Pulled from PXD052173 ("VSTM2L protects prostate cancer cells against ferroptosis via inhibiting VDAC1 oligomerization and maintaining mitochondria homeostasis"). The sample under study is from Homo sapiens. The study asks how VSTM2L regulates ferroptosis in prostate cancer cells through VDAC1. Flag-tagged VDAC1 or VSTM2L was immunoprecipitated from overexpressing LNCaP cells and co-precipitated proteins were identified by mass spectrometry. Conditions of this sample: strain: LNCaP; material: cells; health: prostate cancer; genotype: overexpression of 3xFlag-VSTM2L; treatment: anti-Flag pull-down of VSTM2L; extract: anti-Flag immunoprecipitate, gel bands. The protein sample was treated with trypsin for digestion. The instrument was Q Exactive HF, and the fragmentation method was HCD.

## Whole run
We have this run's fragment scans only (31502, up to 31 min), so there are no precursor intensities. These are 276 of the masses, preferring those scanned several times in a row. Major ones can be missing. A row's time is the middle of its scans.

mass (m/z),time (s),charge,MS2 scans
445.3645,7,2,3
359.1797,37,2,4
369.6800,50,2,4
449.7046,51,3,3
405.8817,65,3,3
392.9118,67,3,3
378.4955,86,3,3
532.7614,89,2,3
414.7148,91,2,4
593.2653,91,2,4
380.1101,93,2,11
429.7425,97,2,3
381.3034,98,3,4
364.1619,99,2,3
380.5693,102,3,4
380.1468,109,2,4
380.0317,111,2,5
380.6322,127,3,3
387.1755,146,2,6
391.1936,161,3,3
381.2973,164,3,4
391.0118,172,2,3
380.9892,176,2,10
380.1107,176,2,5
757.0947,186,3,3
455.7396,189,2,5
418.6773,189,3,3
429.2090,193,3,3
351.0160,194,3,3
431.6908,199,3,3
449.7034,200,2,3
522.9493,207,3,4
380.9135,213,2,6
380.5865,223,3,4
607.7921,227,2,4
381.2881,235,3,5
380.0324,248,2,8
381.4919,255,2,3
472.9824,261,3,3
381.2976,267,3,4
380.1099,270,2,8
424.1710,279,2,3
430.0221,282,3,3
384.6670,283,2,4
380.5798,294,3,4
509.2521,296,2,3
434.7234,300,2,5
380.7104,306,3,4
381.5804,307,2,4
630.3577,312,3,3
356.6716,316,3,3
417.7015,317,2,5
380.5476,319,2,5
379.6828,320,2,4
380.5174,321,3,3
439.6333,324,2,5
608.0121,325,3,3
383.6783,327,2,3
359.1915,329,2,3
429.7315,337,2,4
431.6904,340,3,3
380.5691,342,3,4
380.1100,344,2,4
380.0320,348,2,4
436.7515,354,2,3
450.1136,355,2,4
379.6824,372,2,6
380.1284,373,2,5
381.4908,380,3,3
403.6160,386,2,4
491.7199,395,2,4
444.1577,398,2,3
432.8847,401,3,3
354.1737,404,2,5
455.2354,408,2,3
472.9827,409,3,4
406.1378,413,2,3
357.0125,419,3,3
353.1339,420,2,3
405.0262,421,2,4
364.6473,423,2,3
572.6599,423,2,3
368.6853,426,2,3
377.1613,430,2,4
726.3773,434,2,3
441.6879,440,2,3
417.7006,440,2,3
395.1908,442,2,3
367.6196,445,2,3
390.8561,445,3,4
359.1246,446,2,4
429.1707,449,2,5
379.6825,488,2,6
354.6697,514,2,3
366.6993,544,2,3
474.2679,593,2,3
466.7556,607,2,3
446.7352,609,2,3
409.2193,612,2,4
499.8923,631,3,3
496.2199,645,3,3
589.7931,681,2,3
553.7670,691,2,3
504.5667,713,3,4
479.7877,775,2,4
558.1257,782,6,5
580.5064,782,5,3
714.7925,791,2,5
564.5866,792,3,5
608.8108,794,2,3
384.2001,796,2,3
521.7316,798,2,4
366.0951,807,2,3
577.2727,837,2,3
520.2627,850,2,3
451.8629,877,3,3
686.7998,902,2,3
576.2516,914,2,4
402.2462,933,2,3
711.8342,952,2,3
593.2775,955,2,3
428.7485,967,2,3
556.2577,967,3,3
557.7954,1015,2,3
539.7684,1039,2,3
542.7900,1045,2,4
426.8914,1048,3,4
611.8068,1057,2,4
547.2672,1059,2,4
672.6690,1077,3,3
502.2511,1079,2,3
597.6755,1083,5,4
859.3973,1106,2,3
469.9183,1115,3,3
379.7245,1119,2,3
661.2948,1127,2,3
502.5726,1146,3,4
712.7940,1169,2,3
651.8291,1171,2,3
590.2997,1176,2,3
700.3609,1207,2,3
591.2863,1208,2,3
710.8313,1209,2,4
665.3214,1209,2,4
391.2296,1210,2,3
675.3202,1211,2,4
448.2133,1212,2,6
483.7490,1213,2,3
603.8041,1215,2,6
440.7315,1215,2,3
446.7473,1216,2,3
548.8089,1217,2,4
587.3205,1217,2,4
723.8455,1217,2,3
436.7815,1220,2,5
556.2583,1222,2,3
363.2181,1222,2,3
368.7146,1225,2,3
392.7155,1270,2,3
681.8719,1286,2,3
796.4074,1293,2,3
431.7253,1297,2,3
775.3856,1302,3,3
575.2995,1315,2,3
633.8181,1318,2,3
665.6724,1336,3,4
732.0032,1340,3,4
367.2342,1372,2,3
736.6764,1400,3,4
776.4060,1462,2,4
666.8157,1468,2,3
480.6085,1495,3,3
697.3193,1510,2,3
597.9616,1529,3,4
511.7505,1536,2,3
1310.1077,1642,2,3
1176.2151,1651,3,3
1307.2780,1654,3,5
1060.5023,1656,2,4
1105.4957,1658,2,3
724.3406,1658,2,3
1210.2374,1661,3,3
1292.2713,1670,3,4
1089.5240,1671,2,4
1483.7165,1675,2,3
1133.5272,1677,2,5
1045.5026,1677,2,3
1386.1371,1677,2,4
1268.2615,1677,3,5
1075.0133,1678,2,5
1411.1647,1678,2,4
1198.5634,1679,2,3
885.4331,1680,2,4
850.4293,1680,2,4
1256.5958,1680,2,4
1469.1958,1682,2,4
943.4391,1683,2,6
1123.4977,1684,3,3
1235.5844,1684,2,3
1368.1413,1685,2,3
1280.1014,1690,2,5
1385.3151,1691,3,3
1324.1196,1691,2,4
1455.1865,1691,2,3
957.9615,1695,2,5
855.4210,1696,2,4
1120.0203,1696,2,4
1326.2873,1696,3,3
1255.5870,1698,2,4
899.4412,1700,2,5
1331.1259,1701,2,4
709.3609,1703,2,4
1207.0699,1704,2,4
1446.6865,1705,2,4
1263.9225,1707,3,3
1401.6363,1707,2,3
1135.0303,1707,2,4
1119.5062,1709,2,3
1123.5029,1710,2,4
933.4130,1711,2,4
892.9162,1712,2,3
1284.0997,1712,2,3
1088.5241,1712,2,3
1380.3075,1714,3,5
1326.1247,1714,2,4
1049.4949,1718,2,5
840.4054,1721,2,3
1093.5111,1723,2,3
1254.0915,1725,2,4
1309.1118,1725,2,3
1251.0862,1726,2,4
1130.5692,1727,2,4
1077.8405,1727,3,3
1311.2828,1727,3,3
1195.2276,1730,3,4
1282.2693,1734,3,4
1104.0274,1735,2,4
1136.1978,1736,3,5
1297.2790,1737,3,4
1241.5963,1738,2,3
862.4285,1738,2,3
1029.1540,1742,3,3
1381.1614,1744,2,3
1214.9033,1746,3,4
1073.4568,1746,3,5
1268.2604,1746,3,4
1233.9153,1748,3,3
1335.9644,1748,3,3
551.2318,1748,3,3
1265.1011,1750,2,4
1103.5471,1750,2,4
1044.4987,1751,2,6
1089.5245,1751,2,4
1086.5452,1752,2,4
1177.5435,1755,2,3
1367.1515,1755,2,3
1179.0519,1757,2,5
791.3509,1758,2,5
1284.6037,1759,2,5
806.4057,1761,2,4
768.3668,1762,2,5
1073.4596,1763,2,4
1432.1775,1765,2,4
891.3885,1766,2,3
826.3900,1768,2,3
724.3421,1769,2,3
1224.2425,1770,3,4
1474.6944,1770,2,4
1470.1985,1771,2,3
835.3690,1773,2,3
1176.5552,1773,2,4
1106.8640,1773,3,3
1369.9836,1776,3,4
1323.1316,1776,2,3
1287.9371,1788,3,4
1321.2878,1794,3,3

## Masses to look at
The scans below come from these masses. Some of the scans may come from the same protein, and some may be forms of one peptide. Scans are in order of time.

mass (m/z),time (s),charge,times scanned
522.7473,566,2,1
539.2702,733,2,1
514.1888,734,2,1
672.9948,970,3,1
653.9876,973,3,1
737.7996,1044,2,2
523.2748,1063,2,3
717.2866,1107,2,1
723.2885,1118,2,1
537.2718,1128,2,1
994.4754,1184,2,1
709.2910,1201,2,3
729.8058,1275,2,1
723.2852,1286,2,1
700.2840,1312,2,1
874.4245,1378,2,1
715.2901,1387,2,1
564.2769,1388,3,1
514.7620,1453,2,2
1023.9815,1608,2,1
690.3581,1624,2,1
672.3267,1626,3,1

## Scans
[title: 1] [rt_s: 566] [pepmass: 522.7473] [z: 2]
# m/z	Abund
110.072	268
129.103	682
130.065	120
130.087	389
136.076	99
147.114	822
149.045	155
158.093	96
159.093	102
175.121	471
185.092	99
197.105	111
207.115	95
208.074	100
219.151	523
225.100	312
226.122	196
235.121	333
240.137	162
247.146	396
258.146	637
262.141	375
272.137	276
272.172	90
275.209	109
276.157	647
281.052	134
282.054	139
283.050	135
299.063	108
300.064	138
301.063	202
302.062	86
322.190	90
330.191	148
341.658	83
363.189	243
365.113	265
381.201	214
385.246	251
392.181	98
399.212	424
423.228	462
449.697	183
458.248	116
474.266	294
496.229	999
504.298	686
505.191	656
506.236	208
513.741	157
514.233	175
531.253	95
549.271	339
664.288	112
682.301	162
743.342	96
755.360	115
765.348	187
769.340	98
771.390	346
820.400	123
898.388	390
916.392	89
Possible identities: {"SHRDWTDK": "firm"}
From: V-set and transmembrane domain-containing protein 2-like protein (VSTM2L, Q96N03)
Ions assigned: [(147.114, "y1"), (262.141, "y2"), (363.189, "y3"), (549.271, "y4"), (820.400, "y6"), (225.100, "b2"), (381.201, "b3"), (496.229, "b4"), (682.301, "b5"), (341.658, "b5++"), (392.181, "b6++"), (898.388, "b7"), (449.697, "b7++"), (129.103, "y1-H2O"), (130.087, "y1-NH3"), (531.253, "y4-H2O"), (765.348, "b6-H2O"), (197.105, "a2"), (513.741, "precursor-H2O++"), (514.233, "precursor-NH3++"), (110.072, "Imm-H"), (159.093, "Imm-W")]

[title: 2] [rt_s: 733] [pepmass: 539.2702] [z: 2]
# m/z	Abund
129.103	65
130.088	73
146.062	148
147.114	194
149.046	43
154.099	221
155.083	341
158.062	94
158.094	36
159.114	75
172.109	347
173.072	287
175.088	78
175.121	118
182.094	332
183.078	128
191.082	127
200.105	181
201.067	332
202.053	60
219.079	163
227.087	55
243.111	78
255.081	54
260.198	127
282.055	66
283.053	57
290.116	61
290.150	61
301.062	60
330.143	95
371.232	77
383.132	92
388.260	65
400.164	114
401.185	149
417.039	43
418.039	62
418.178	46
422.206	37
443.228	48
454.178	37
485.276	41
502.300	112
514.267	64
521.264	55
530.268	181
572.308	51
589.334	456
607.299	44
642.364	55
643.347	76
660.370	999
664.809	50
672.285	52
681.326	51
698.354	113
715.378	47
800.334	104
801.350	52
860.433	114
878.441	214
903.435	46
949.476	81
Possible identities: {"QAW(diox)ASNQLK": "good"}
From: V-set and transmembrane domain-containing protein 2-like protein (VSTM2L, Q96N03)
Ions assigned: [(147.114, "y1"), (260.198, "y2"), (388.260, "y3"), (502.300, "y4"), (589.334, "y5"), (660.370, "y6"), (878.441, "y7"), (949.476, "y8"), (200.105, "b2"), (418.178, "b3"), (129.103, "y1-H2O"), (130.088, "y1-NH3"), (371.232, "y3-NH3"), (485.276, "y4-NH3"), (572.308, "y5-NH3"), (642.364, "y6-H2O"), (643.347, "y6-NH3"), (860.433, "y7-H2O"), (182.094, "b2-H2O"), (183.078, "b2-NH3"), (400.164, "b3-H2O"), (672.285, "b6-H2O"), (800.334, "b7-H2O"), (172.109, "a2"), (530.268, "precursor-H2O++"), (243.111, "int NQ"), (290.116, "int AW(diox)"), (330.143, "int SNQ"), (443.228, "int SNQL")]

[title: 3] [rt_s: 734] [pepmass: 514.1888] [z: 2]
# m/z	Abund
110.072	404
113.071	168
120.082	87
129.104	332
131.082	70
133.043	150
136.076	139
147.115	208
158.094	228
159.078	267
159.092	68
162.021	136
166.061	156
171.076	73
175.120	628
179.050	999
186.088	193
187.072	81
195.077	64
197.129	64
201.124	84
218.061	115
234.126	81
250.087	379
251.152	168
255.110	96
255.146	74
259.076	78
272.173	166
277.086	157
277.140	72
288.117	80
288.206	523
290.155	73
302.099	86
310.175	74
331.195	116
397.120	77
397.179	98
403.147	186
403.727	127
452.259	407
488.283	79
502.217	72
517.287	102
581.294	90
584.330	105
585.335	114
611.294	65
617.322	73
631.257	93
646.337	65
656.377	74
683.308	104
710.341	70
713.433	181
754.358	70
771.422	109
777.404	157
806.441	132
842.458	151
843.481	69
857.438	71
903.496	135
Possible identities: {"TGEDVEM(ox)AC(cam)": "firm"}
From: V-set and transmembrane domain-containing protein 2-like protein (VSTM2L, Q96N03)
Ions assigned: [(179.050, "y1"), (250.087, "y2"), (397.120, "y3"), (159.078, "b2"), (288.117, "b3"), (403.147, "b4"), (502.217, "b5"), (631.257, "b6"), (131.082, "a2"), (302.099, "int GED"), (133.043, "Imm-C(cam)")]

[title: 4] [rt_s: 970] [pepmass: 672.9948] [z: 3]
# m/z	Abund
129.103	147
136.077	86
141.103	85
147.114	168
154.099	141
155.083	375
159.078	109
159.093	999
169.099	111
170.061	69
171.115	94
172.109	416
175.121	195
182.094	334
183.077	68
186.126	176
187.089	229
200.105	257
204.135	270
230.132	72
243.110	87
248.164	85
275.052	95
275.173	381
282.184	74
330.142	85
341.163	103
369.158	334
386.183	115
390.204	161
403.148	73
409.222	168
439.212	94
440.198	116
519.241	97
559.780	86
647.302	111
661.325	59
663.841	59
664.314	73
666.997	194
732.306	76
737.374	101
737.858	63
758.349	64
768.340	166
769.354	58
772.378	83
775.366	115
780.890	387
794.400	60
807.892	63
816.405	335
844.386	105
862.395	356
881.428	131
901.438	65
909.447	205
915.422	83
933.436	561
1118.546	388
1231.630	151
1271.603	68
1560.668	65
Possible identities: {"QAWASNQLK(cam)ASQQEDAGK": "good"}
From: V-set and transmembrane domain-containing protein 2-like protein (VSTM2L, Q96N03)
Ions assigned: [(147.114, "y1"), (204.135, "y2"), (275.173, "y3"), (390.204, "y4"), (519.241, "y5"), (647.302, "y6"), (775.366, "y7"), (862.395, "y8"), (933.436, "y9"), (1118.546, "y10"), (559.780, "y10++"), (1231.630, "y11"), (737.374, "y13++"), (780.890, "y14++"), (816.405, "y15++"), (909.447, "y16++"), (200.105, "b2"), (386.183, "b3"), (129.103, "y1-H2O"), (186.126, "y2-H2O"), (187.089, "y4-NH3++"), (758.349, "y7-NH3"), (844.386, "y8-H2O"), (915.422, "y9-H2O"), (772.378, "y14-NH3++"), (807.892, "y15-NH3++"), (182.094, "b2-H2O"), (183.077, "b2-NH3"), (369.158, "b3-NH3"), (439.212, "b4-H2O"), (440.198, "b4-NH3"), (768.340, "b7-H2O"), (881.428, "b8-H2O"), (172.109, "a2"), (666.997, "precursor-H2O+++"), (159.078, "int AS"), (243.110, "int NQ"), (330.142, "int SNQ"), (159.093, "Imm-W")]

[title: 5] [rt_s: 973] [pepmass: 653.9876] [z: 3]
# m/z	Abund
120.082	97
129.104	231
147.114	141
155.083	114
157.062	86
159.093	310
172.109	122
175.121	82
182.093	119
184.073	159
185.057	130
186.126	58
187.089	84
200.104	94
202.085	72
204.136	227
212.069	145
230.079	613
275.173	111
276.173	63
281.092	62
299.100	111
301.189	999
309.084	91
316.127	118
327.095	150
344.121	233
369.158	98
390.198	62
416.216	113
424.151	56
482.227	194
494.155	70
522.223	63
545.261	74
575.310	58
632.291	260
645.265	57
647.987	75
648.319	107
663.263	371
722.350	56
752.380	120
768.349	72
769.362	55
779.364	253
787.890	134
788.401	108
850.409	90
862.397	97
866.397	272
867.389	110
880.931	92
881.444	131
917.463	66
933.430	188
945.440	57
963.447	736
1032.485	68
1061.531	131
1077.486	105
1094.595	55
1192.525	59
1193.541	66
Relative to scan 4, the neutral mass is about 57.02 Da lighter. Recurring here: scan 4's b2, y1, y2, y3, y4, y8 and y9. Shifted by that mass, divided by the ion's charge: scan 4's y10 to 1061.531, y14++ to 752.380, y15++ to 787.890, y16++ to 880.931.
Possible identities: {"QAWASNQLKASQQEDAGK": "firm"}
From: V-set and transmembrane domain-containing protein 2-like protein (VSTM2L, Q96N03)
Ions assigned: [(147.114, "y1"), (204.136, "y2"), (275.173, "y3"), (390.198, "y4"), (862.397, "y8"), (933.430, "y9"), (1061.531, "y10"), (752.380, "y14++"), (787.890, "y15++"), (880.931, "y16++"), (200.104, "b2"), (129.104, "y1-H2O"), (186.126, "y2-H2O"), (187.089, "y4-NH3++"), (182.093, "b2-H2O"), (369.158, "b3-NH3"), (768.349, "b7-H2O"), (881.444, "b8-H2O"), (172.109, "a2"), (647.987, "precursor-H2O+++"), (648.319, "precursor-NH3+++"), (159.093, "Imm-W")]

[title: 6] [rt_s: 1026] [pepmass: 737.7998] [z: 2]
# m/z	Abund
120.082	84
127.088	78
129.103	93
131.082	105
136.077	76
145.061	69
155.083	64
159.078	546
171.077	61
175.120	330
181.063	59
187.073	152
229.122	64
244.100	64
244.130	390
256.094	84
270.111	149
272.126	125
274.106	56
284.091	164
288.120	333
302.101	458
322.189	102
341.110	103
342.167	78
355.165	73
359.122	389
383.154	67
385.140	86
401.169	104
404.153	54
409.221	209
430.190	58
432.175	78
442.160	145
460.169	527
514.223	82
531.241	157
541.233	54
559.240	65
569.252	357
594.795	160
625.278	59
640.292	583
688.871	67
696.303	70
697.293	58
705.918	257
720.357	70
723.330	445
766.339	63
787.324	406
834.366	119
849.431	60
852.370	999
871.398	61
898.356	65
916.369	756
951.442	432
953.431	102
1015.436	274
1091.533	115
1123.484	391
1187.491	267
Possible identities: {"TGED(cam)VEM(ox)AC(cam)SFR": "good"}
From: V-set and transmembrane domain-containing protein 2-like protein (VSTM2L, Q96N03)
Ions assigned: [(175.120, "y1"), (322.189, "y2"), (409.221, "y3"), (569.252, "y4"), (640.292, "y5"), (787.324, "y6"), (916.369, "y7"), (1015.436, "y8"), (1187.491, "y9"), (159.078, "b2"), (288.120, "b3"), (460.169, "b4"), (559.240, "b5"), (723.330, "y6-CH4SO"), (852.370, "y7-CH4SO"), (898.356, "y7-H2O"), (951.442, "y8-CH4SO"), (1123.484, "y9-CH4SO"), (270.111, "b3-H2O"), (442.160, "b4-H2O"), (541.233, "b5-H2O"), (131.082, "a2"), (432.175, "a4"), (531.241, "a5"), (187.073, "int GE"), (244.130, "int D(cam)V-CO"), (272.126, "int D(cam)V"), (274.106, "int ED(cam)-CO"), (284.091, "int ED(cam)-H2O"), (302.101, "int ED(cam)"), (341.110, "int GED(cam)-H2O"), (359.122, "int GED(cam)"), (383.154, "int ED(cam)V-H2O"), (401.169, "int ED(cam)V"), (120.082, "Imm-F")]

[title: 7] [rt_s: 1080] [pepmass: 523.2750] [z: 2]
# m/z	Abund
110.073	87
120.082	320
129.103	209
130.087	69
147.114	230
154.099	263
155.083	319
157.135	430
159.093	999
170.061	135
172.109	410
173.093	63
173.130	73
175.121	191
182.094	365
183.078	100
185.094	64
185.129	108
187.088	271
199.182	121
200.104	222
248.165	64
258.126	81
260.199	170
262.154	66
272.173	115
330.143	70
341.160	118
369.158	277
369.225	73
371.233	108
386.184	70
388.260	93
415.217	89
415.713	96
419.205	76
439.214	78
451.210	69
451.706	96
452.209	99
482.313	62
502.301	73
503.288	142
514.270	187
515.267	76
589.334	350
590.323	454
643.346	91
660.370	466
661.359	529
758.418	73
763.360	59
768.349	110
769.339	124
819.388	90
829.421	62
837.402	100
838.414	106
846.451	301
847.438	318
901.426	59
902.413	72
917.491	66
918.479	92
Compared with scan 2, this peptide measures about 31.99 Da lighter. Recurring here: that scan's b2, y1, y2, y3, y4, y5 and y6. Moved by the same mass: that scan's b3 to 386.184, y7 to 846.451, y8 to 917.491.
Possible identities: {"QAWASNQLK": "firm"}
From: V-set and transmembrane domain-containing protein 2-like protein (VSTM2L, Q96N03)
Ions assigned: [(147.114, "y1"), (260.199, "y2"), (388.260, "y3"), (502.301, "y4"), (589.334, "y5"), (660.370, "y6"), (846.451, "y7"), (917.491, "y8"), (200.104, "b2"), (386.184, "b3"), (129.103, "y1-H2O"), (130.087, "y1-NH3"), (371.233, "y3-NH3"), (643.346, "y6-NH3"), (829.421, "y7-NH3"), (415.217, "y7-NH3++"), (182.094, "b2-H2O"), (183.078, "b2-NH3"), (369.158, "b3-NH3"), (439.214, "b4-H2O"), (768.349, "b7-H2O"), (769.339, "b7-NH3"), (172.109, "a2"), (514.270, "precursor-H2O++"), (258.126, "int AW"), (330.143, "int SNQ"), (159.093, "Imm-W")]

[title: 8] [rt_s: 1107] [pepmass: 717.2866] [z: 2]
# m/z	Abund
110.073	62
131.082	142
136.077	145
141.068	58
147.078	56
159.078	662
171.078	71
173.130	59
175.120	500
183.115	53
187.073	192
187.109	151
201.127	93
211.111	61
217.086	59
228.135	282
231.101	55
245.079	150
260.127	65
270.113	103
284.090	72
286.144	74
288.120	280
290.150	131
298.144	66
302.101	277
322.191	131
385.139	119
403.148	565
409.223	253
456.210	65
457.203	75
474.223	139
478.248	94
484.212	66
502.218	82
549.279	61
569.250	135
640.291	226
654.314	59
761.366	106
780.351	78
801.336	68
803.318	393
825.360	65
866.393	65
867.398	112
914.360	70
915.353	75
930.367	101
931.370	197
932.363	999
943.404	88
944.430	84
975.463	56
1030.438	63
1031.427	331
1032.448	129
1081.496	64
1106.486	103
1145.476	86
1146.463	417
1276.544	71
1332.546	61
Compared with scan 6, this peptide measures about 41.03 Da lighter. The peaks in common include that scan's b2, b3, y1, y2, y3, y4 and y5. Moved by the same mass: scan 6's y9 to 1146.463.
Possible identities: {"TGEDVEM(diox)AC(cam)SFR": "good"}
From: V-set and transmembrane domain-containing protein 2-like protein (VSTM2L, Q96N03)
Ions assigned: [(175.120, "y1"), (322.191, "y2"), (409.223, "y3"), (569.250, "y4"), (640.291, "y5"), (803.318, "y6"), (932.363, "y7"), (1031.427, "y8"), (1146.463, "y9"), (159.078, "b2"), (288.120, "b3"), (403.148, "b4"), (502.218, "b5"), (914.360, "y7-H2O"), (141.068, "b2-H2O"), (270.113, "b3-H2O"), (385.139, "b4-H2O"), (484.212, "b5-H2O"), (131.082, "a2"), (260.127, "a3"), (474.223, "a5"), (187.073, "int GE"), (245.079, "int ED"), (284.090, "int GED-H2O"), (302.101, "int GED")]

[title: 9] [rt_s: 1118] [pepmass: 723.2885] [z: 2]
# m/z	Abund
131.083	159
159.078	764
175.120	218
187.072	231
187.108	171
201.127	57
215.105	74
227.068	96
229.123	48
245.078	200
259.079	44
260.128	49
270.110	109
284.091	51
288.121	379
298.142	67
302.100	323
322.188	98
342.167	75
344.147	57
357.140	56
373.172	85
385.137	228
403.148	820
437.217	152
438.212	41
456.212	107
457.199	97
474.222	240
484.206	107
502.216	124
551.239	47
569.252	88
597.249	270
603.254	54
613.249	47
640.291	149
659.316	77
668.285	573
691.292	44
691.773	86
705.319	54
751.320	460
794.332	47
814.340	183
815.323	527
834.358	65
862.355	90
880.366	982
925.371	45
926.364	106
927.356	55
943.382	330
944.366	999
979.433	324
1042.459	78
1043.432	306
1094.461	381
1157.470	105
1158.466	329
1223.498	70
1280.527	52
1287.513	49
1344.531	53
Compared with scan 6, the neutral mass is about 29.02 Da lighter. The peaks in common include that scan's b2, b3, y1 and y2. Shifted by that mass: that scan's y9 to 1158.466.
Possible identities: {"TGEDVEM(ox)AC(cam)S(fo)FR": "good"}
From: V-set and transmembrane domain-containing protein 2-like protein (VSTM2L, Q96N03)
Ions assigned: [(175.120, "y1"), (322.188, "y2"), (437.217, "y3"), (597.249, "y4"), (668.285, "y5"), (815.323, "y6"), (944.366, "y7"), (1043.432, "y8"), (1158.466, "y9"), (1287.513, "y10"), (1344.531, "y11"), (159.078, "b2"), (288.121, "b3"), (403.148, "b4"), (502.216, "b5"), (751.320, "y6-CH4SO"), (880.366, "y7-CH4SO"), (926.364, "y7-H2O"), (979.433, "y8-CH4SO"), (1094.461, "y9-CH4SO"), (1280.527, "y11-CH4SO"), (270.110, "b3-H2O"), (385.137, "b4-H2O"), (484.206, "b5-H2O"), (613.249, "b6-H2O"), (131.083, "a2"), (260.128, "a3"), (474.222, "a5"), (691.292, "precursor-CH4SO++"), (187.072, "int GE"), (187.108, "int DV-CO"), (215.105, "int DV"), (227.068, "int ED-H2O"), (245.078, "int ED"), (284.091, "int GED-H2O"), (302.100, "int GED"), (344.147, "int EDV")]

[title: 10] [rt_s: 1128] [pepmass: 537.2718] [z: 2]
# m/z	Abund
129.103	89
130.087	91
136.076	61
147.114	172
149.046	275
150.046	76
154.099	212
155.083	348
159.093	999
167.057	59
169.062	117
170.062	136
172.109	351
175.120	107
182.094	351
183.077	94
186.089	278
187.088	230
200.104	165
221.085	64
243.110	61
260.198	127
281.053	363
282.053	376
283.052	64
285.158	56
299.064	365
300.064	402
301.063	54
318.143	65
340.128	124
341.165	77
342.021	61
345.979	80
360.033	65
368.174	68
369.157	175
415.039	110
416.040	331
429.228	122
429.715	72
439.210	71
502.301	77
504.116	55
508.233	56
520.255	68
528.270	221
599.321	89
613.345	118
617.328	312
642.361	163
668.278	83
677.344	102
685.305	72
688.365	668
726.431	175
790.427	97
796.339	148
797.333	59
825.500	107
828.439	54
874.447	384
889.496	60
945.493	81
Against scan 7, this peptide measures about 27.99 Da heavier. The peaks in common include scan 7's b2, y1, y2 and y4. Moved by the same mass: that scan's y5 to 617.328, y6 to 688.365, y7 to 874.447, y8 to 945.493.
Possible identities: {"QAWAS(fo)NQLK": "good"}
From: V-set and transmembrane domain-containing protein 2-like protein (VSTM2L, Q96N03)
Ions assigned: [(147.114, "y1"), (260.198, "y2"), (502.301, "y4"), (617.328, "y5"), (688.365, "y6"), (874.447, "y7"), (945.493, "y8"), (200.104, "b2"), (129.103, "y1-H2O"), (130.087, "y1-NH3"), (599.321, "y5-H2O"), (182.094, "b2-H2O"), (183.077, "b2-NH3"), (368.174, "b3-H2O"), (369.157, "b3-NH3"), (439.210, "b4-H2O"), (668.278, "b6-H2O"), (796.339, "b7-H2O"), (797.333, "b7-NH3"), (172.109, "a2"), (528.270, "precursor-H2O++"), (243.110, "int NQ"), (159.093, "Imm-W")]

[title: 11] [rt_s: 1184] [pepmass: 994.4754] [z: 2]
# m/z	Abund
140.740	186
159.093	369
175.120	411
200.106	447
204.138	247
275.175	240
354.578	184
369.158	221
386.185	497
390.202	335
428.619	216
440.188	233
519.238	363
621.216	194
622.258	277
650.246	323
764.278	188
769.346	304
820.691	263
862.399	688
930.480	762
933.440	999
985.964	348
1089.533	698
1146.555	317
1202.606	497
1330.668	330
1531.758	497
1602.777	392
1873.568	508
Relative to scan 5, the neutral mass is about 28.00 Da heavier. Recurring here: that scan's b2, y2, y3, y4, y8 and y9. Moved by the same mass: that scan's y10 to 1089.533.
Possible identities: {"QAWASNQLK(fo)ASQQEDAGK": "good"}
From: V-set and transmembrane domain-containing protein 2-like protein (VSTM2L, Q96N03)
Ions assigned: [(204.138, "y2"), (275.175, "y3"), (390.202, "y4"), (519.238, "y5"), (862.399, "y8"), (933.440, "y9"), (1089.533, "y10"), (1202.606, "y11"), (1330.668, "y12"), (1531.758, "y14"), (1602.777, "y15"), (200.106, "b2"), (386.185, "b3"), (369.158, "b3-NH3"), (440.188, "b4-NH3"), (769.346, "b7-NH3"), (985.964, "precursor-NH3++"), (159.093, "Imm-W")]

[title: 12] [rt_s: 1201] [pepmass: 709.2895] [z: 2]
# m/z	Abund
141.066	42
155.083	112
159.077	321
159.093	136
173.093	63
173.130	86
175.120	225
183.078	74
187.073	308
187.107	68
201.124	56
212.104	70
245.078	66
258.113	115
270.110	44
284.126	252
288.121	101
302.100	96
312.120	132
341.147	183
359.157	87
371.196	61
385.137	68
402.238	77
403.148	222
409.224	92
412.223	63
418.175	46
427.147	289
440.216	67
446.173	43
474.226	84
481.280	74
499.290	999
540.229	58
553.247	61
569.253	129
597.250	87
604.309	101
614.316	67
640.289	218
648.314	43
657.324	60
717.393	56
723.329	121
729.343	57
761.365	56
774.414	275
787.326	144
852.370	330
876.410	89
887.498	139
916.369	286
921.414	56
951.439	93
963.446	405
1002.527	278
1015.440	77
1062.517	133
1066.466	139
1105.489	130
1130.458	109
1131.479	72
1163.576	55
Relative to scan 6, this peptide measures about 57.02 Da lighter. Shared peaks include that scan's b3, y1, y3, y4, y5, y6, y7 and y8. Shifted by that mass: that scan's b4 to 403.148, y9 to 1130.458.
Possible identities: {"TGEDVEM(ox)AC(cam)SFR": "firm"}
From: V-set and transmembrane domain-containing protein 2-like protein (VSTM2L, Q96N03)
Ions assigned: [(175.120, "y1"), (409.224, "y3"), (569.253, "y4"), (640.289, "y5"), (787.326, "y6"), (916.369, "y7"), (1015.440, "y8"), (1130.458, "y9"), (159.077, "b2"), (288.121, "b3"), (403.148, "b4"), (723.329, "y6-CH4SO"), (852.370, "y7-CH4SO"), (951.439, "y8-CH4SO"), (1066.466, "y9-CH4SO"), (141.066, "b2-H2O"), (270.110, "b3-H2O"), (385.137, "b4-H2O"), (302.100, "int GED")]

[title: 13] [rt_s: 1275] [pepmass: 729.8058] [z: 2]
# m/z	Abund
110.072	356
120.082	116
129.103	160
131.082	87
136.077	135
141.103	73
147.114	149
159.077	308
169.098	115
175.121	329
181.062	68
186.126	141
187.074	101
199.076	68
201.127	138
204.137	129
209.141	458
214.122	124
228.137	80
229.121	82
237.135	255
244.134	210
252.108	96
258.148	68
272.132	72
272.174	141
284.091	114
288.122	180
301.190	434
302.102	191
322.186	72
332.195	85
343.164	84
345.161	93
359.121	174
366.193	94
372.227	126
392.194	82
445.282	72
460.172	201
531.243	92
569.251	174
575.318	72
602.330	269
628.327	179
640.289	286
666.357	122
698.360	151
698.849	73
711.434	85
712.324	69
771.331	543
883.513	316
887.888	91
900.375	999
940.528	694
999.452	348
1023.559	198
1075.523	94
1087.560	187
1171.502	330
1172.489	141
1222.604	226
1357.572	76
Relative to scan 6, the neutral mass is about 15.99 Da lighter. The peaks in common include that scan's b2, b3, b4, y1, y2, y4 and y5. Shifted by that mass: that scan's y6 to 771.331, y7 to 900.375, y8 to 999.452, y9 to 1171.502.
Possible identities: {"TGED(cam)VEMAC(cam)SFR": "good"}
From: V-set and transmembrane domain-containing protein 2-like protein (VSTM2L, Q96N03)
Ions assigned: [(175.121, "y1"), (322.186, "y2"), (569.251, "y4"), (640.289, "y5"), (771.331, "y6"), (900.375, "y7"), (999.452, "y8"), (1171.502, "y9"), (1357.572, "y11"), (159.077, "b2"), (288.122, "b3"), (460.172, "b4"), (392.194, "y3-NH3"), (131.082, "a2"), (359.121, "int GED(cam)"), (120.082, "Imm-F")]

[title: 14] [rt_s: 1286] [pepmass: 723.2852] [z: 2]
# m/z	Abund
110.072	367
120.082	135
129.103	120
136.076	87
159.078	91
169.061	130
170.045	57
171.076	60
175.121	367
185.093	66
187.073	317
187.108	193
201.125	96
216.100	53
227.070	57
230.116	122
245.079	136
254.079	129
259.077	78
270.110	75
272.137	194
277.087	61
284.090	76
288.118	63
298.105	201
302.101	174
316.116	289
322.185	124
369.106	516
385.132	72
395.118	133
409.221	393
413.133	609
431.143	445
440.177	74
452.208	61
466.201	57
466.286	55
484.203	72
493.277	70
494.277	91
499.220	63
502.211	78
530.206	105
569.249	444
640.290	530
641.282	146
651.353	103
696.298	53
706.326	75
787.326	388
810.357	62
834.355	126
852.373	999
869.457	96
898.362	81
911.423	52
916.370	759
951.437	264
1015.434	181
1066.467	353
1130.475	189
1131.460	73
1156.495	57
Compared with scan 12, this peptide measures about 27.99 Da heavier. Shared peaks include that scan's y1, y3, y4, y5, y6, y7, y8 and y9. Shifted by that mass: scan 12's b2 to 187.073, b3 to 316.116, b4 to 431.143.
Possible identities: {"(fo)-TGEDVEM(ox)AC(cam)SFR": "fair", "T(fo)GEDVEM(ox)AC(cam)SFR": "speculative"}
The peaks do not settle the modification site.
From: V-set and transmembrane domain-containing protein 2-like protein (VSTM2L, Q96N03)
Ions assigned (first sequence): [(175.121, "y1"), (322.185, "y2"), (409.221, "y3"), (569.249, "y4"), (640.290, "y5"), (787.326, "y6"), (916.370, "y7"), (1015.434, "y8"), (1130.475, "y9"), (187.073, "b2"), (316.116, "b3"), (431.143, "b4"), (530.206, "b5"), (852.373, "y7-CH4SO"), (898.362, "y7-H2O"), (951.437, "y8-CH4SO"), (499.220, "y8-H2O++"), (1066.467, "y9-CH4SO"), (169.061, "b2-H2O"), (298.105, "b3-H2O"), (413.133, "b4-H2O"), (159.078, "a2"), (288.118, "a3"), (245.079, "int ED"), (259.077, "int EM(ox)-H2O"), (277.087, "int EM(ox)"), (284.090, "int GED-H2O"), (302.101, "int GED"), (120.082, "Imm-F")]

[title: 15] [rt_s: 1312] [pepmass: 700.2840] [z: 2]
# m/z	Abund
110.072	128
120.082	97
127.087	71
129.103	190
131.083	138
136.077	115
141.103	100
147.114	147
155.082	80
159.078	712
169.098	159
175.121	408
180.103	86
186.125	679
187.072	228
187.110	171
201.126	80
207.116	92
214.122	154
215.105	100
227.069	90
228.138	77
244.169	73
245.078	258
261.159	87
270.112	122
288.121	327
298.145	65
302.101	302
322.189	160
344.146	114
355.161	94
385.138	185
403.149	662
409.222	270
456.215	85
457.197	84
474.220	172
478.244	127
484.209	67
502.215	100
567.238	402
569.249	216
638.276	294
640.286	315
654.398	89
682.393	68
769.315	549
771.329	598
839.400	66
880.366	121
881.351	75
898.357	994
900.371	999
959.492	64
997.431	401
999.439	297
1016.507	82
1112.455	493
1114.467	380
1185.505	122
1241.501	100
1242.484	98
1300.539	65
Relative to scan 12, the neutral mass is about 18.01 Da lighter. Recurring here: scan 12's b2, b3, b4, y1, y3, y4 and y5. Shifted by that mass: scan 12's y7 to 898.357, y8 to 997.431, y9 to 1112.455.
Possible identities: {"TGEDVE(-h2o)M(ox)AC(cam)SFR": "good"}
From: V-set and transmembrane domain-containing protein 2-like protein (VSTM2L, Q96N03)
Ions assigned: [(175.121, "y1"), (322.189, "y2"), (409.222, "y3"), (569.249, "y4"), (640.286, "y5"), (898.357, "y7"), (997.431, "y8"), (1112.455, "y9"), (1241.501, "y10"), (159.078, "b2"), (288.121, "b3"), (403.149, "b4"), (502.215, "b5"), (769.315, "y6-H2O"), (270.112, "b3-H2O"), (385.138, "b4-H2O"), (484.209, "b5-H2O"), (131.083, "a2"), (474.220, "a5"), (187.072, "int GE"), (187.110, "int DV-CO"), (215.105, "int DV"), (227.069, "int ED-H2O"), (245.078, "int ED"), (302.101, "int GED"), (344.146, "int EDV"), (120.082, "Imm-F")]

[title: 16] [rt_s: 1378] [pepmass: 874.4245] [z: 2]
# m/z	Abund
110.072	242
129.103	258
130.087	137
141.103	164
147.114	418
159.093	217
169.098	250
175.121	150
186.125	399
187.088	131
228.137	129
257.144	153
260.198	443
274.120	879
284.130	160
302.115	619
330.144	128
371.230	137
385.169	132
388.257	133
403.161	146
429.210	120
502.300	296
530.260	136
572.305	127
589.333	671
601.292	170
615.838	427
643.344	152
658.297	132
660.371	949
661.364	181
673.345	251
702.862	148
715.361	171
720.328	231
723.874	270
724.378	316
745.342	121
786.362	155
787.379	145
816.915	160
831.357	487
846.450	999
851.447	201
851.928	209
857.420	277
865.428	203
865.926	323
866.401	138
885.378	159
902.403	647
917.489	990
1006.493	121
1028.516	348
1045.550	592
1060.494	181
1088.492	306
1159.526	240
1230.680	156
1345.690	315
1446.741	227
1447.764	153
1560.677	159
Against scan 7, the neutral mass is about 702.30 Da heavier. Shared peaks include scan 7's y1, y2, y3, y4, y5, y6, y7 and y8. Moved by the same mass: scan 7's b2 to 902.403 (b7 here), b3 to 1088.492 (b8 here).
Possible identities: {"DWTDK(cam)QAWASNQLK": "good"}
From: V-set and transmembrane domain-containing protein 2-like protein (VSTM2L, Q96N03)
Ions assigned: [(147.114, "y1"), (260.198, "y2"), (388.257, "y3"), (502.300, "y4"), (589.333, "y5"), (660.371, "y6"), (846.450, "y7"), (917.489, "y8"), (1045.550, "y9"), (615.838, "y10++"), (1345.690, "y11"), (673.345, "y11++"), (1446.741, "y12"), (723.874, "y12++"), (816.915, "y13++"), (302.115, "b2"), (403.161, "b3"), (902.403, "b7"), (1088.492, "b8"), (1159.526, "b9"), (129.103, "y1-H2O"), (130.087, "y1-NH3"), (371.230, "y3-NH3"), (572.305, "y5-NH3"), (643.344, "y6-NH3"), (1028.516, "y9-NH3"), (715.361, "y12-NH3++"), (885.378, "b7-NH3"), (274.120, "a2"), (1060.494, "a8"), (865.428, "precursor-H2O++"), (330.144, "int SNQ"), (429.210, "int DK(cam)Q"), (530.260, "int TDK(cam)Q"), (159.093, "Imm-W"), (724.378, "y12++ 13C"), (865.926, "precursor-H2O++ 13C")]

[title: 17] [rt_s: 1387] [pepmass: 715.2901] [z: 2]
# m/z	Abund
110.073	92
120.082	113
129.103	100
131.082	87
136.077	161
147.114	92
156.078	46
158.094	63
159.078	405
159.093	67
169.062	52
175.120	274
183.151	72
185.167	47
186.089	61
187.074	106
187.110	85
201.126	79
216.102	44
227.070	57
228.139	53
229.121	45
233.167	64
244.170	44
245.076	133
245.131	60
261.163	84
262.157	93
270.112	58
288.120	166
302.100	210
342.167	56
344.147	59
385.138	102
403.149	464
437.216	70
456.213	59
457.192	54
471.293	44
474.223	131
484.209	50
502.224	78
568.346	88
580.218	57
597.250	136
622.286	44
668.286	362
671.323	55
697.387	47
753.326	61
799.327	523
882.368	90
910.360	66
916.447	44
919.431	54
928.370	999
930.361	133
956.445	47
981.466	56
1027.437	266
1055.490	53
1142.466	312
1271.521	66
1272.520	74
Against scan 9, this peptide measures about 16.00 Da lighter. The peaks in common include that scan's b2, b3, b4, b5, y1, y3, y4 and y5. Moved by the same mass: scan 9's y6 to 799.327, y7 to 928.370, y8 to 1027.437, y9 to 1142.466, y10 to 1271.521.
Possible identities: {"TGEDVEMAC(cam)S(fo)FR": "good"}
From: V-set and transmembrane domain-containing protein 2-like protein (VSTM2L, Q96N03)
Ions assigned: [(175.120, "y1"), (437.216, "y3"), (597.250, "y4"), (668.286, "y5"), (799.327, "y6"), (928.370, "y7"), (1027.437, "y8"), (1142.466, "y9"), (1271.521, "y10"), (159.078, "b2"), (288.120, "b3"), (403.149, "b4"), (502.224, "b5"), (158.094, "y1-NH3"), (580.218, "y4-NH3"), (910.360, "y7-H2O"), (270.112, "b3-H2O"), (385.138, "b4-H2O"), (484.209, "b5-H2O"), (131.082, "a2"), (474.223, "a5"), (169.062, "int GE-H2O"), (187.074, "int GE"), (201.126, "int VE-CO"), (227.070, "int ED-H2O"), (229.121, "int VE"), (245.076, "int ED"), (302.100, "int GED"), (344.147, "int EDV"), (120.082, "Imm-F"), (1272.520, "y10 13C")]

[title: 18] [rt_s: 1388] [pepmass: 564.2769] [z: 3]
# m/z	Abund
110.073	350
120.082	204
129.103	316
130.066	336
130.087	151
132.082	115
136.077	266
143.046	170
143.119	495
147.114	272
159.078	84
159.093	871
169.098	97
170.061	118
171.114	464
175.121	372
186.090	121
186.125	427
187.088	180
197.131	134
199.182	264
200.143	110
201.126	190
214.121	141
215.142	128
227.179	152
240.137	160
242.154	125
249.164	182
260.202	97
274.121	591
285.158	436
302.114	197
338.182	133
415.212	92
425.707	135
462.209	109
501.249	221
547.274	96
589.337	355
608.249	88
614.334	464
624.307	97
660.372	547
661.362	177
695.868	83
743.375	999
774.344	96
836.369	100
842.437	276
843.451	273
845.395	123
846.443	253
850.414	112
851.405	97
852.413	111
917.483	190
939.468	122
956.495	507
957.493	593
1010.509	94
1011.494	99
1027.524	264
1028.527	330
Against scan 16, this peptide measures about 57.03 Da lighter. Recurring here: scan 16's b2, y1, y2, y5, y6, y7 and y8. Moved by the same mass: that scan's b7 to 845.395.
Possible identities: {"DWTDKQAWASNQLK": "firm"}
From: V-set and transmembrane domain-containing protein 2-like protein (VSTM2L, Q96N03)
Ions assigned: [(147.114, "y1"), (260.202, "y2"), (589.337, "y5"), (660.372, "y6"), (846.443, "y7"), (917.483, "y8"), (302.114, "b2"), (774.344, "b6"), (845.395, "b7"), (129.103, "y1-H2O"), (130.087, "y1-NH3"), (415.212, "y7-NH3++"), (1027.524, "y9-H2O"), (1028.527, "y9-NH3"), (274.121, "a2"), (159.093, "Imm-W")]
Further peaks fit a co-eluting peptide: VANVELYYR [z=2] - b2 171.114, y1 175.121, b3 285.158, y2 338.182, y3 501.249, y4 614.334, y5 743.375, y7 956.495

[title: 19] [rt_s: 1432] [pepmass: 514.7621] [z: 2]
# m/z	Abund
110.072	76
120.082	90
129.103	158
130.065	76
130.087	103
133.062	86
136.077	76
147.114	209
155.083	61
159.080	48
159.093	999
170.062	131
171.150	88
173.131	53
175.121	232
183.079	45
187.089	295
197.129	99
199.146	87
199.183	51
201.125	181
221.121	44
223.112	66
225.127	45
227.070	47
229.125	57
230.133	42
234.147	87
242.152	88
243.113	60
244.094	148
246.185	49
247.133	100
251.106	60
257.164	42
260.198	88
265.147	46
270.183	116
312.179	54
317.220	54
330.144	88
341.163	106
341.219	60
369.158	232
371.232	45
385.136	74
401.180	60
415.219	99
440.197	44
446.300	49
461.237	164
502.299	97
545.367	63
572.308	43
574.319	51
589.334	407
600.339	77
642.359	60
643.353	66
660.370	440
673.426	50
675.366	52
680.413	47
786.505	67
Compared with scan 7, this peptide measures about 17.03 Da lighter. Recurring here: that scan's y1, y2, y4, y5 and y6. Shifted by that mass: that scan's b2 to 183.079, b3 to 369.158.
Possible identities: {"(pyro)-QAWASNQLK": "firm"}
From: V-set and transmembrane domain-containing protein 2-like protein (VSTM2L, Q96N03)
Ions assigned: [(147.114, "y1"), (260.198, "y2"), (502.299, "y4"), (589.334, "y5"), (660.370, "y6"), (183.079, "b2"), (369.158, "b3"), (440.197, "b4"), (129.103, "y1-H2O"), (130.087, "y1-NH3"), (371.232, "y3-NH3"), (572.308, "y5-NH3"), (642.359, "y6-H2O"), (643.353, "y6-NH3"), (415.219, "y7-NH3++"), (155.083, "a2"), (341.163, "a3"), (242.152, "int QL"), (243.113, "int NQ"), (330.144, "int SNQ"), (401.180, "int ASNQ"), (159.093, "Imm-W")]

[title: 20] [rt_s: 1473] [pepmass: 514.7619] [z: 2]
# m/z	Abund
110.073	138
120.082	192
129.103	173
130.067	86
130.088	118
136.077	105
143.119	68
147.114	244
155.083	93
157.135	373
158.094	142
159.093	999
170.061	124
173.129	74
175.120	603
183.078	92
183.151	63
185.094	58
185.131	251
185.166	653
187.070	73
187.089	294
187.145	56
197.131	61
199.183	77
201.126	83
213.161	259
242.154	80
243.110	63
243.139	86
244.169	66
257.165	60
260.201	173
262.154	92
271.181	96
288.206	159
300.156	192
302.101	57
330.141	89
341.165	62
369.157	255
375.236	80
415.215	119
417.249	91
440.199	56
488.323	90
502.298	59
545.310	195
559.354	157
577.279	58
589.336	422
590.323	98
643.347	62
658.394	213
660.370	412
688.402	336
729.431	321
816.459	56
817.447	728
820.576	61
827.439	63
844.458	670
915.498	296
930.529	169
Same precursor as scan 19. Recurring here: that scan's b2, b3, b4, y1, y2, y4, y5 and y6.
Possible identities: {"(pyro)-QAWASNQLK": "firm"}
From: V-set and transmembrane domain-containing protein 2-like protein (VSTM2L, Q96N03)
Ions assigned: [(147.114, "y1"), (260.201, "y2"), (502.298, "y4"), (589.336, "y5"), (660.370, "y6"), (183.078, "b2"), (369.157, "b3"), (440.199, "b4"), (129.103, "y1-H2O"), (130.088, "y1-NH3"), (243.139, "y4-NH3++"), (643.347, "y6-NH3"), (415.215, "y7-NH3++"), (155.083, "a2"), (341.165, "a3"), (330.141, "int SNQ"), (159.093, "Imm-W")]

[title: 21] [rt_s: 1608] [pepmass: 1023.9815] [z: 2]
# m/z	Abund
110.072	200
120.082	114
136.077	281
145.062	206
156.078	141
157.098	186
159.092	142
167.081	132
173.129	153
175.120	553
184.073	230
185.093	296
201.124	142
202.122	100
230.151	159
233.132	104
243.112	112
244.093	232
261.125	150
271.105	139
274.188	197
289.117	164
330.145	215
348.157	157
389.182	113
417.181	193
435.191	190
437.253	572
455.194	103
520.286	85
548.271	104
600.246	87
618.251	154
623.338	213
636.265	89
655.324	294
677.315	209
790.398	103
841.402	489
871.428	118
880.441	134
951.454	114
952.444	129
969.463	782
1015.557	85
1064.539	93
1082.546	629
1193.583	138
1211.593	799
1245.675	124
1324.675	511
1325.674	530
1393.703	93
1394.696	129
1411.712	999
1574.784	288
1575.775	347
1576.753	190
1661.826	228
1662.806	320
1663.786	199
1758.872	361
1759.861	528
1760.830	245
Possible identities: {"GSGSPSYSLEIQWW(diox)YVR": "tentative", "GSGSPSYSLEIQW(diox)WYVR": "speculative"}
The peaks do not settle the modification site.
From: V-set and transmembrane domain-containing protein 2-like protein (VSTM2L, Q96N03)
Ions assigned (first sequence): [(175.120, "y1"), (274.188, "y2"), (437.253, "y3"), (655.324, "y4"), (841.402, "y5"), (969.463, "y6"), (1082.546, "y7"), (1211.593, "y8"), (1324.675, "y9"), (1411.712, "y10"), (1574.784, "y11"), (1661.826, "y12"), (1758.872, "y13"), (145.062, "b2"), (289.117, "b4"), (636.265, "b7"), (952.444, "y6-NH3"), (1193.583, "y8-H2O"), (1393.703, "y10-H2O"), (1394.696, "y10-NH3"), (871.428, "y13-NH3++"), (184.073, "b3-H2O"), (271.105, "b4-H2O"), (455.194, "b6-H2O"), (618.251, "b7-H2O"), (157.098, "int SP-CO"), (167.081, "int SP-H2O"), (173.129, "int SL-CO"), (185.093, "int SP"), (201.124, "int SL"), (330.145, "int PSY-H2O"), (348.157, "int PSY"), (435.191, "int SPSY"), (548.271, "int PSYSL"), (677.315, "int PSYSLE"), (136.077, "Imm-Y"), (159.092, "Imm-W"), (1325.674, "y9 13C"), (1575.775, "y11 13C"), (1759.861, "y13 13C")]

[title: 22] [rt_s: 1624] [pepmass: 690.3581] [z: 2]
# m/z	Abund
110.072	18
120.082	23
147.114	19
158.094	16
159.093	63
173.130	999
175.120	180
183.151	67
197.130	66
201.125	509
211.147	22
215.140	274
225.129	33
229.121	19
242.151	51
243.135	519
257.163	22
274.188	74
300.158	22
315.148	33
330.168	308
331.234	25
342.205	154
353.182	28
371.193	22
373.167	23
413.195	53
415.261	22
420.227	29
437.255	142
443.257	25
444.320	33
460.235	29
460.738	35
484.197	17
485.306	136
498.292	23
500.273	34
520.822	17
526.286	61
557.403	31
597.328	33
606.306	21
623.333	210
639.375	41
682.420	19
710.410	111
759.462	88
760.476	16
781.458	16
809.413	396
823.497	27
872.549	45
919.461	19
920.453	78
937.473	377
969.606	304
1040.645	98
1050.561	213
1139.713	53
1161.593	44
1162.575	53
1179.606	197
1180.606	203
Possible identities: {"SLEIQWWYVR": "firm"}
From: V-set and transmembrane domain-containing protein 2-like protein (VSTM2L, Q96N03)
Ions assigned: [(175.120, "y1"), (274.188, "y2"), (437.255, "y3"), (623.333, "y4"), (809.413, "y5"), (937.473, "y6"), (1050.561, "y7"), (1179.606, "y8"), (201.125, "b2"), (330.168, "b3"), (443.257, "b4"), (158.094, "y1-NH3"), (257.163, "y2-NH3"), (420.227, "y3-NH3"), (606.306, "y4-NH3"), (920.453, "y6-NH3"), (1161.593, "y8-H2O"), (1162.575, "y8-NH3"), (173.130, "a2"), (415.261, "a4"), (215.140, "int LE-CO"), (242.151, "int IQ"), (243.135, "int LE"), (315.148, "int QW"), (353.182, "int EIQ-H2O"), (371.193, "int EIQ"), (373.167, "int WW"), (159.093, "Imm-W"), (1180.606, "y8 13C")]

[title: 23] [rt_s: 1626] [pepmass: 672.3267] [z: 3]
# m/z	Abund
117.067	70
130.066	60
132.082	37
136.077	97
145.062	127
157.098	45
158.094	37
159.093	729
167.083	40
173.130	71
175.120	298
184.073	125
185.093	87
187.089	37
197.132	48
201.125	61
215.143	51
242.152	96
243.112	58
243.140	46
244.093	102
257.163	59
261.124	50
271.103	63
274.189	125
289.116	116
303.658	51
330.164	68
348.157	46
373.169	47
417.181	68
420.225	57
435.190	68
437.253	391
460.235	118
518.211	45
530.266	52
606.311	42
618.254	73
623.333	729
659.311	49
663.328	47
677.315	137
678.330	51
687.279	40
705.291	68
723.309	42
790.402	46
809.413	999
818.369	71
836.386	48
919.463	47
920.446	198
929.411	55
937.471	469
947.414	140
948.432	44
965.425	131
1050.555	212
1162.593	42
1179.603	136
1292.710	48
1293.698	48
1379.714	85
Against scan 22, the neutral mass is about 635.26 Da heavier. The peaks in common include scan 22's y1, y2, y3, y4, y5, y6, y7 and y8. Shifted by that mass: that scan's b2 to 836.386 (b9 here), b3 to 965.425 (b10 here).
Possible identities: {"GSGSPSYSLEIQWWYVR": "firm"}
From: V-set and transmembrane domain-containing protein 2-like protein (VSTM2L, Q96N03)
Ions assigned: [(175.120, "y1"), (274.189, "y2"), (437.253, "y3"), (623.333, "y4"), (809.413, "y5"), (937.471, "y6"), (1050.555, "y7"), (1179.603, "y8"), (1379.714, "y10"), (145.062, "b2"), (289.116, "b4"), (836.386, "b9"), (965.425, "b10"), (158.094, "y1-NH3"), (257.163, "y2-NH3"), (420.225, "y3-NH3"), (606.311, "y4-NH3"), (303.658, "y4-NH3++"), (920.446, "y6-NH3"), (184.073, "b3-H2O"), (271.103, "b4-H2O"), (618.254, "b7-H2O"), (705.291, "b8-H2O"), (818.369, "b9-H2O"), (947.414, "b10-H2O"), (117.067, "a2"), (157.098, "int SP-CO"), (167.083, "int SP-H2O"), (173.130, "int SL-CO"), (185.093, "int SP"), (201.125, "int SL"), (242.152, "int IQ"), (348.157, "int PSY"), (373.169, "int WW"), (435.190, "int SPSY"), (677.315, "int PSYSLE"), (136.077, "Imm-Y"), (159.093, "Imm-W")]

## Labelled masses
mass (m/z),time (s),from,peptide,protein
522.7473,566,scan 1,SHRDWTDK,VSTM2L
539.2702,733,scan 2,QAW(diox)ASNQLK,VSTM2L
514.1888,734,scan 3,TGEDVEM(ox)AC(cam),VSTM2L
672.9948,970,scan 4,QAWASNQLK(cam)ASQQEDAGK,VSTM2L
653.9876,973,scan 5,QAWASNQLKASQQEDAGK,VSTM2L
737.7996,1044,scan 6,TGED(cam)VEM(ox)AC(cam)SFR,VSTM2L
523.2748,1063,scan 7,QAWASNQLK,VSTM2L
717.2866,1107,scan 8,TGEDVEM(diox)AC(cam)SFR,VSTM2L
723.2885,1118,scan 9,TGEDVEM(ox)AC(cam)S(fo)FR,VSTM2L
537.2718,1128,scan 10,QAWAS(fo)NQLK,VSTM2L
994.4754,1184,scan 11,QAWASNQLK(fo)ASQQEDAGK,VSTM2L
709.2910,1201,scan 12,TGEDVEM(ox)AC(cam)SFR,VSTM2L
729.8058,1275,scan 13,TGED(cam)VEMAC(cam)SFR,VSTM2L
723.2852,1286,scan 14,(fo)-TGEDVEM(ox)AC(cam)SFR (site uncertain),VSTM2L
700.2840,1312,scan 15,TGEDVE(-h2o)M(ox)AC(cam)SFR,VSTM2L
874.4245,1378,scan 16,DWTDK(cam)QAWASNQLK,VSTM2L
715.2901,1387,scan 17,TGEDVEMAC(cam)S(fo)FR,VSTM2L
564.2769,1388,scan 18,DWTDKQAWASNQLK,VSTM2L
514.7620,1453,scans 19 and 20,(pyro)-QAWASNQLK,VSTM2L
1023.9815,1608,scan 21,GSGSPSYSLEIQWW(diox)YVR (site uncertain),VSTM2L
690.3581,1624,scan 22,SLEIQWWYVR,VSTM2L
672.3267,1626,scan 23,GSGSPSYSLEIQWWYVR,VSTM2L

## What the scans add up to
- Scans 1, 2, 3, 4, 5, 6, 7, 8, 9, 10, 11, 12, 13, 14, 15, 16, 17, 18, 19, 20, 21, 22 and 23: 8 peptides of V-set and transmembrane domain-containing protein 2-like protein (VSTM2L, Q96N03). These scans cover residues 54-108 of its 204 residues.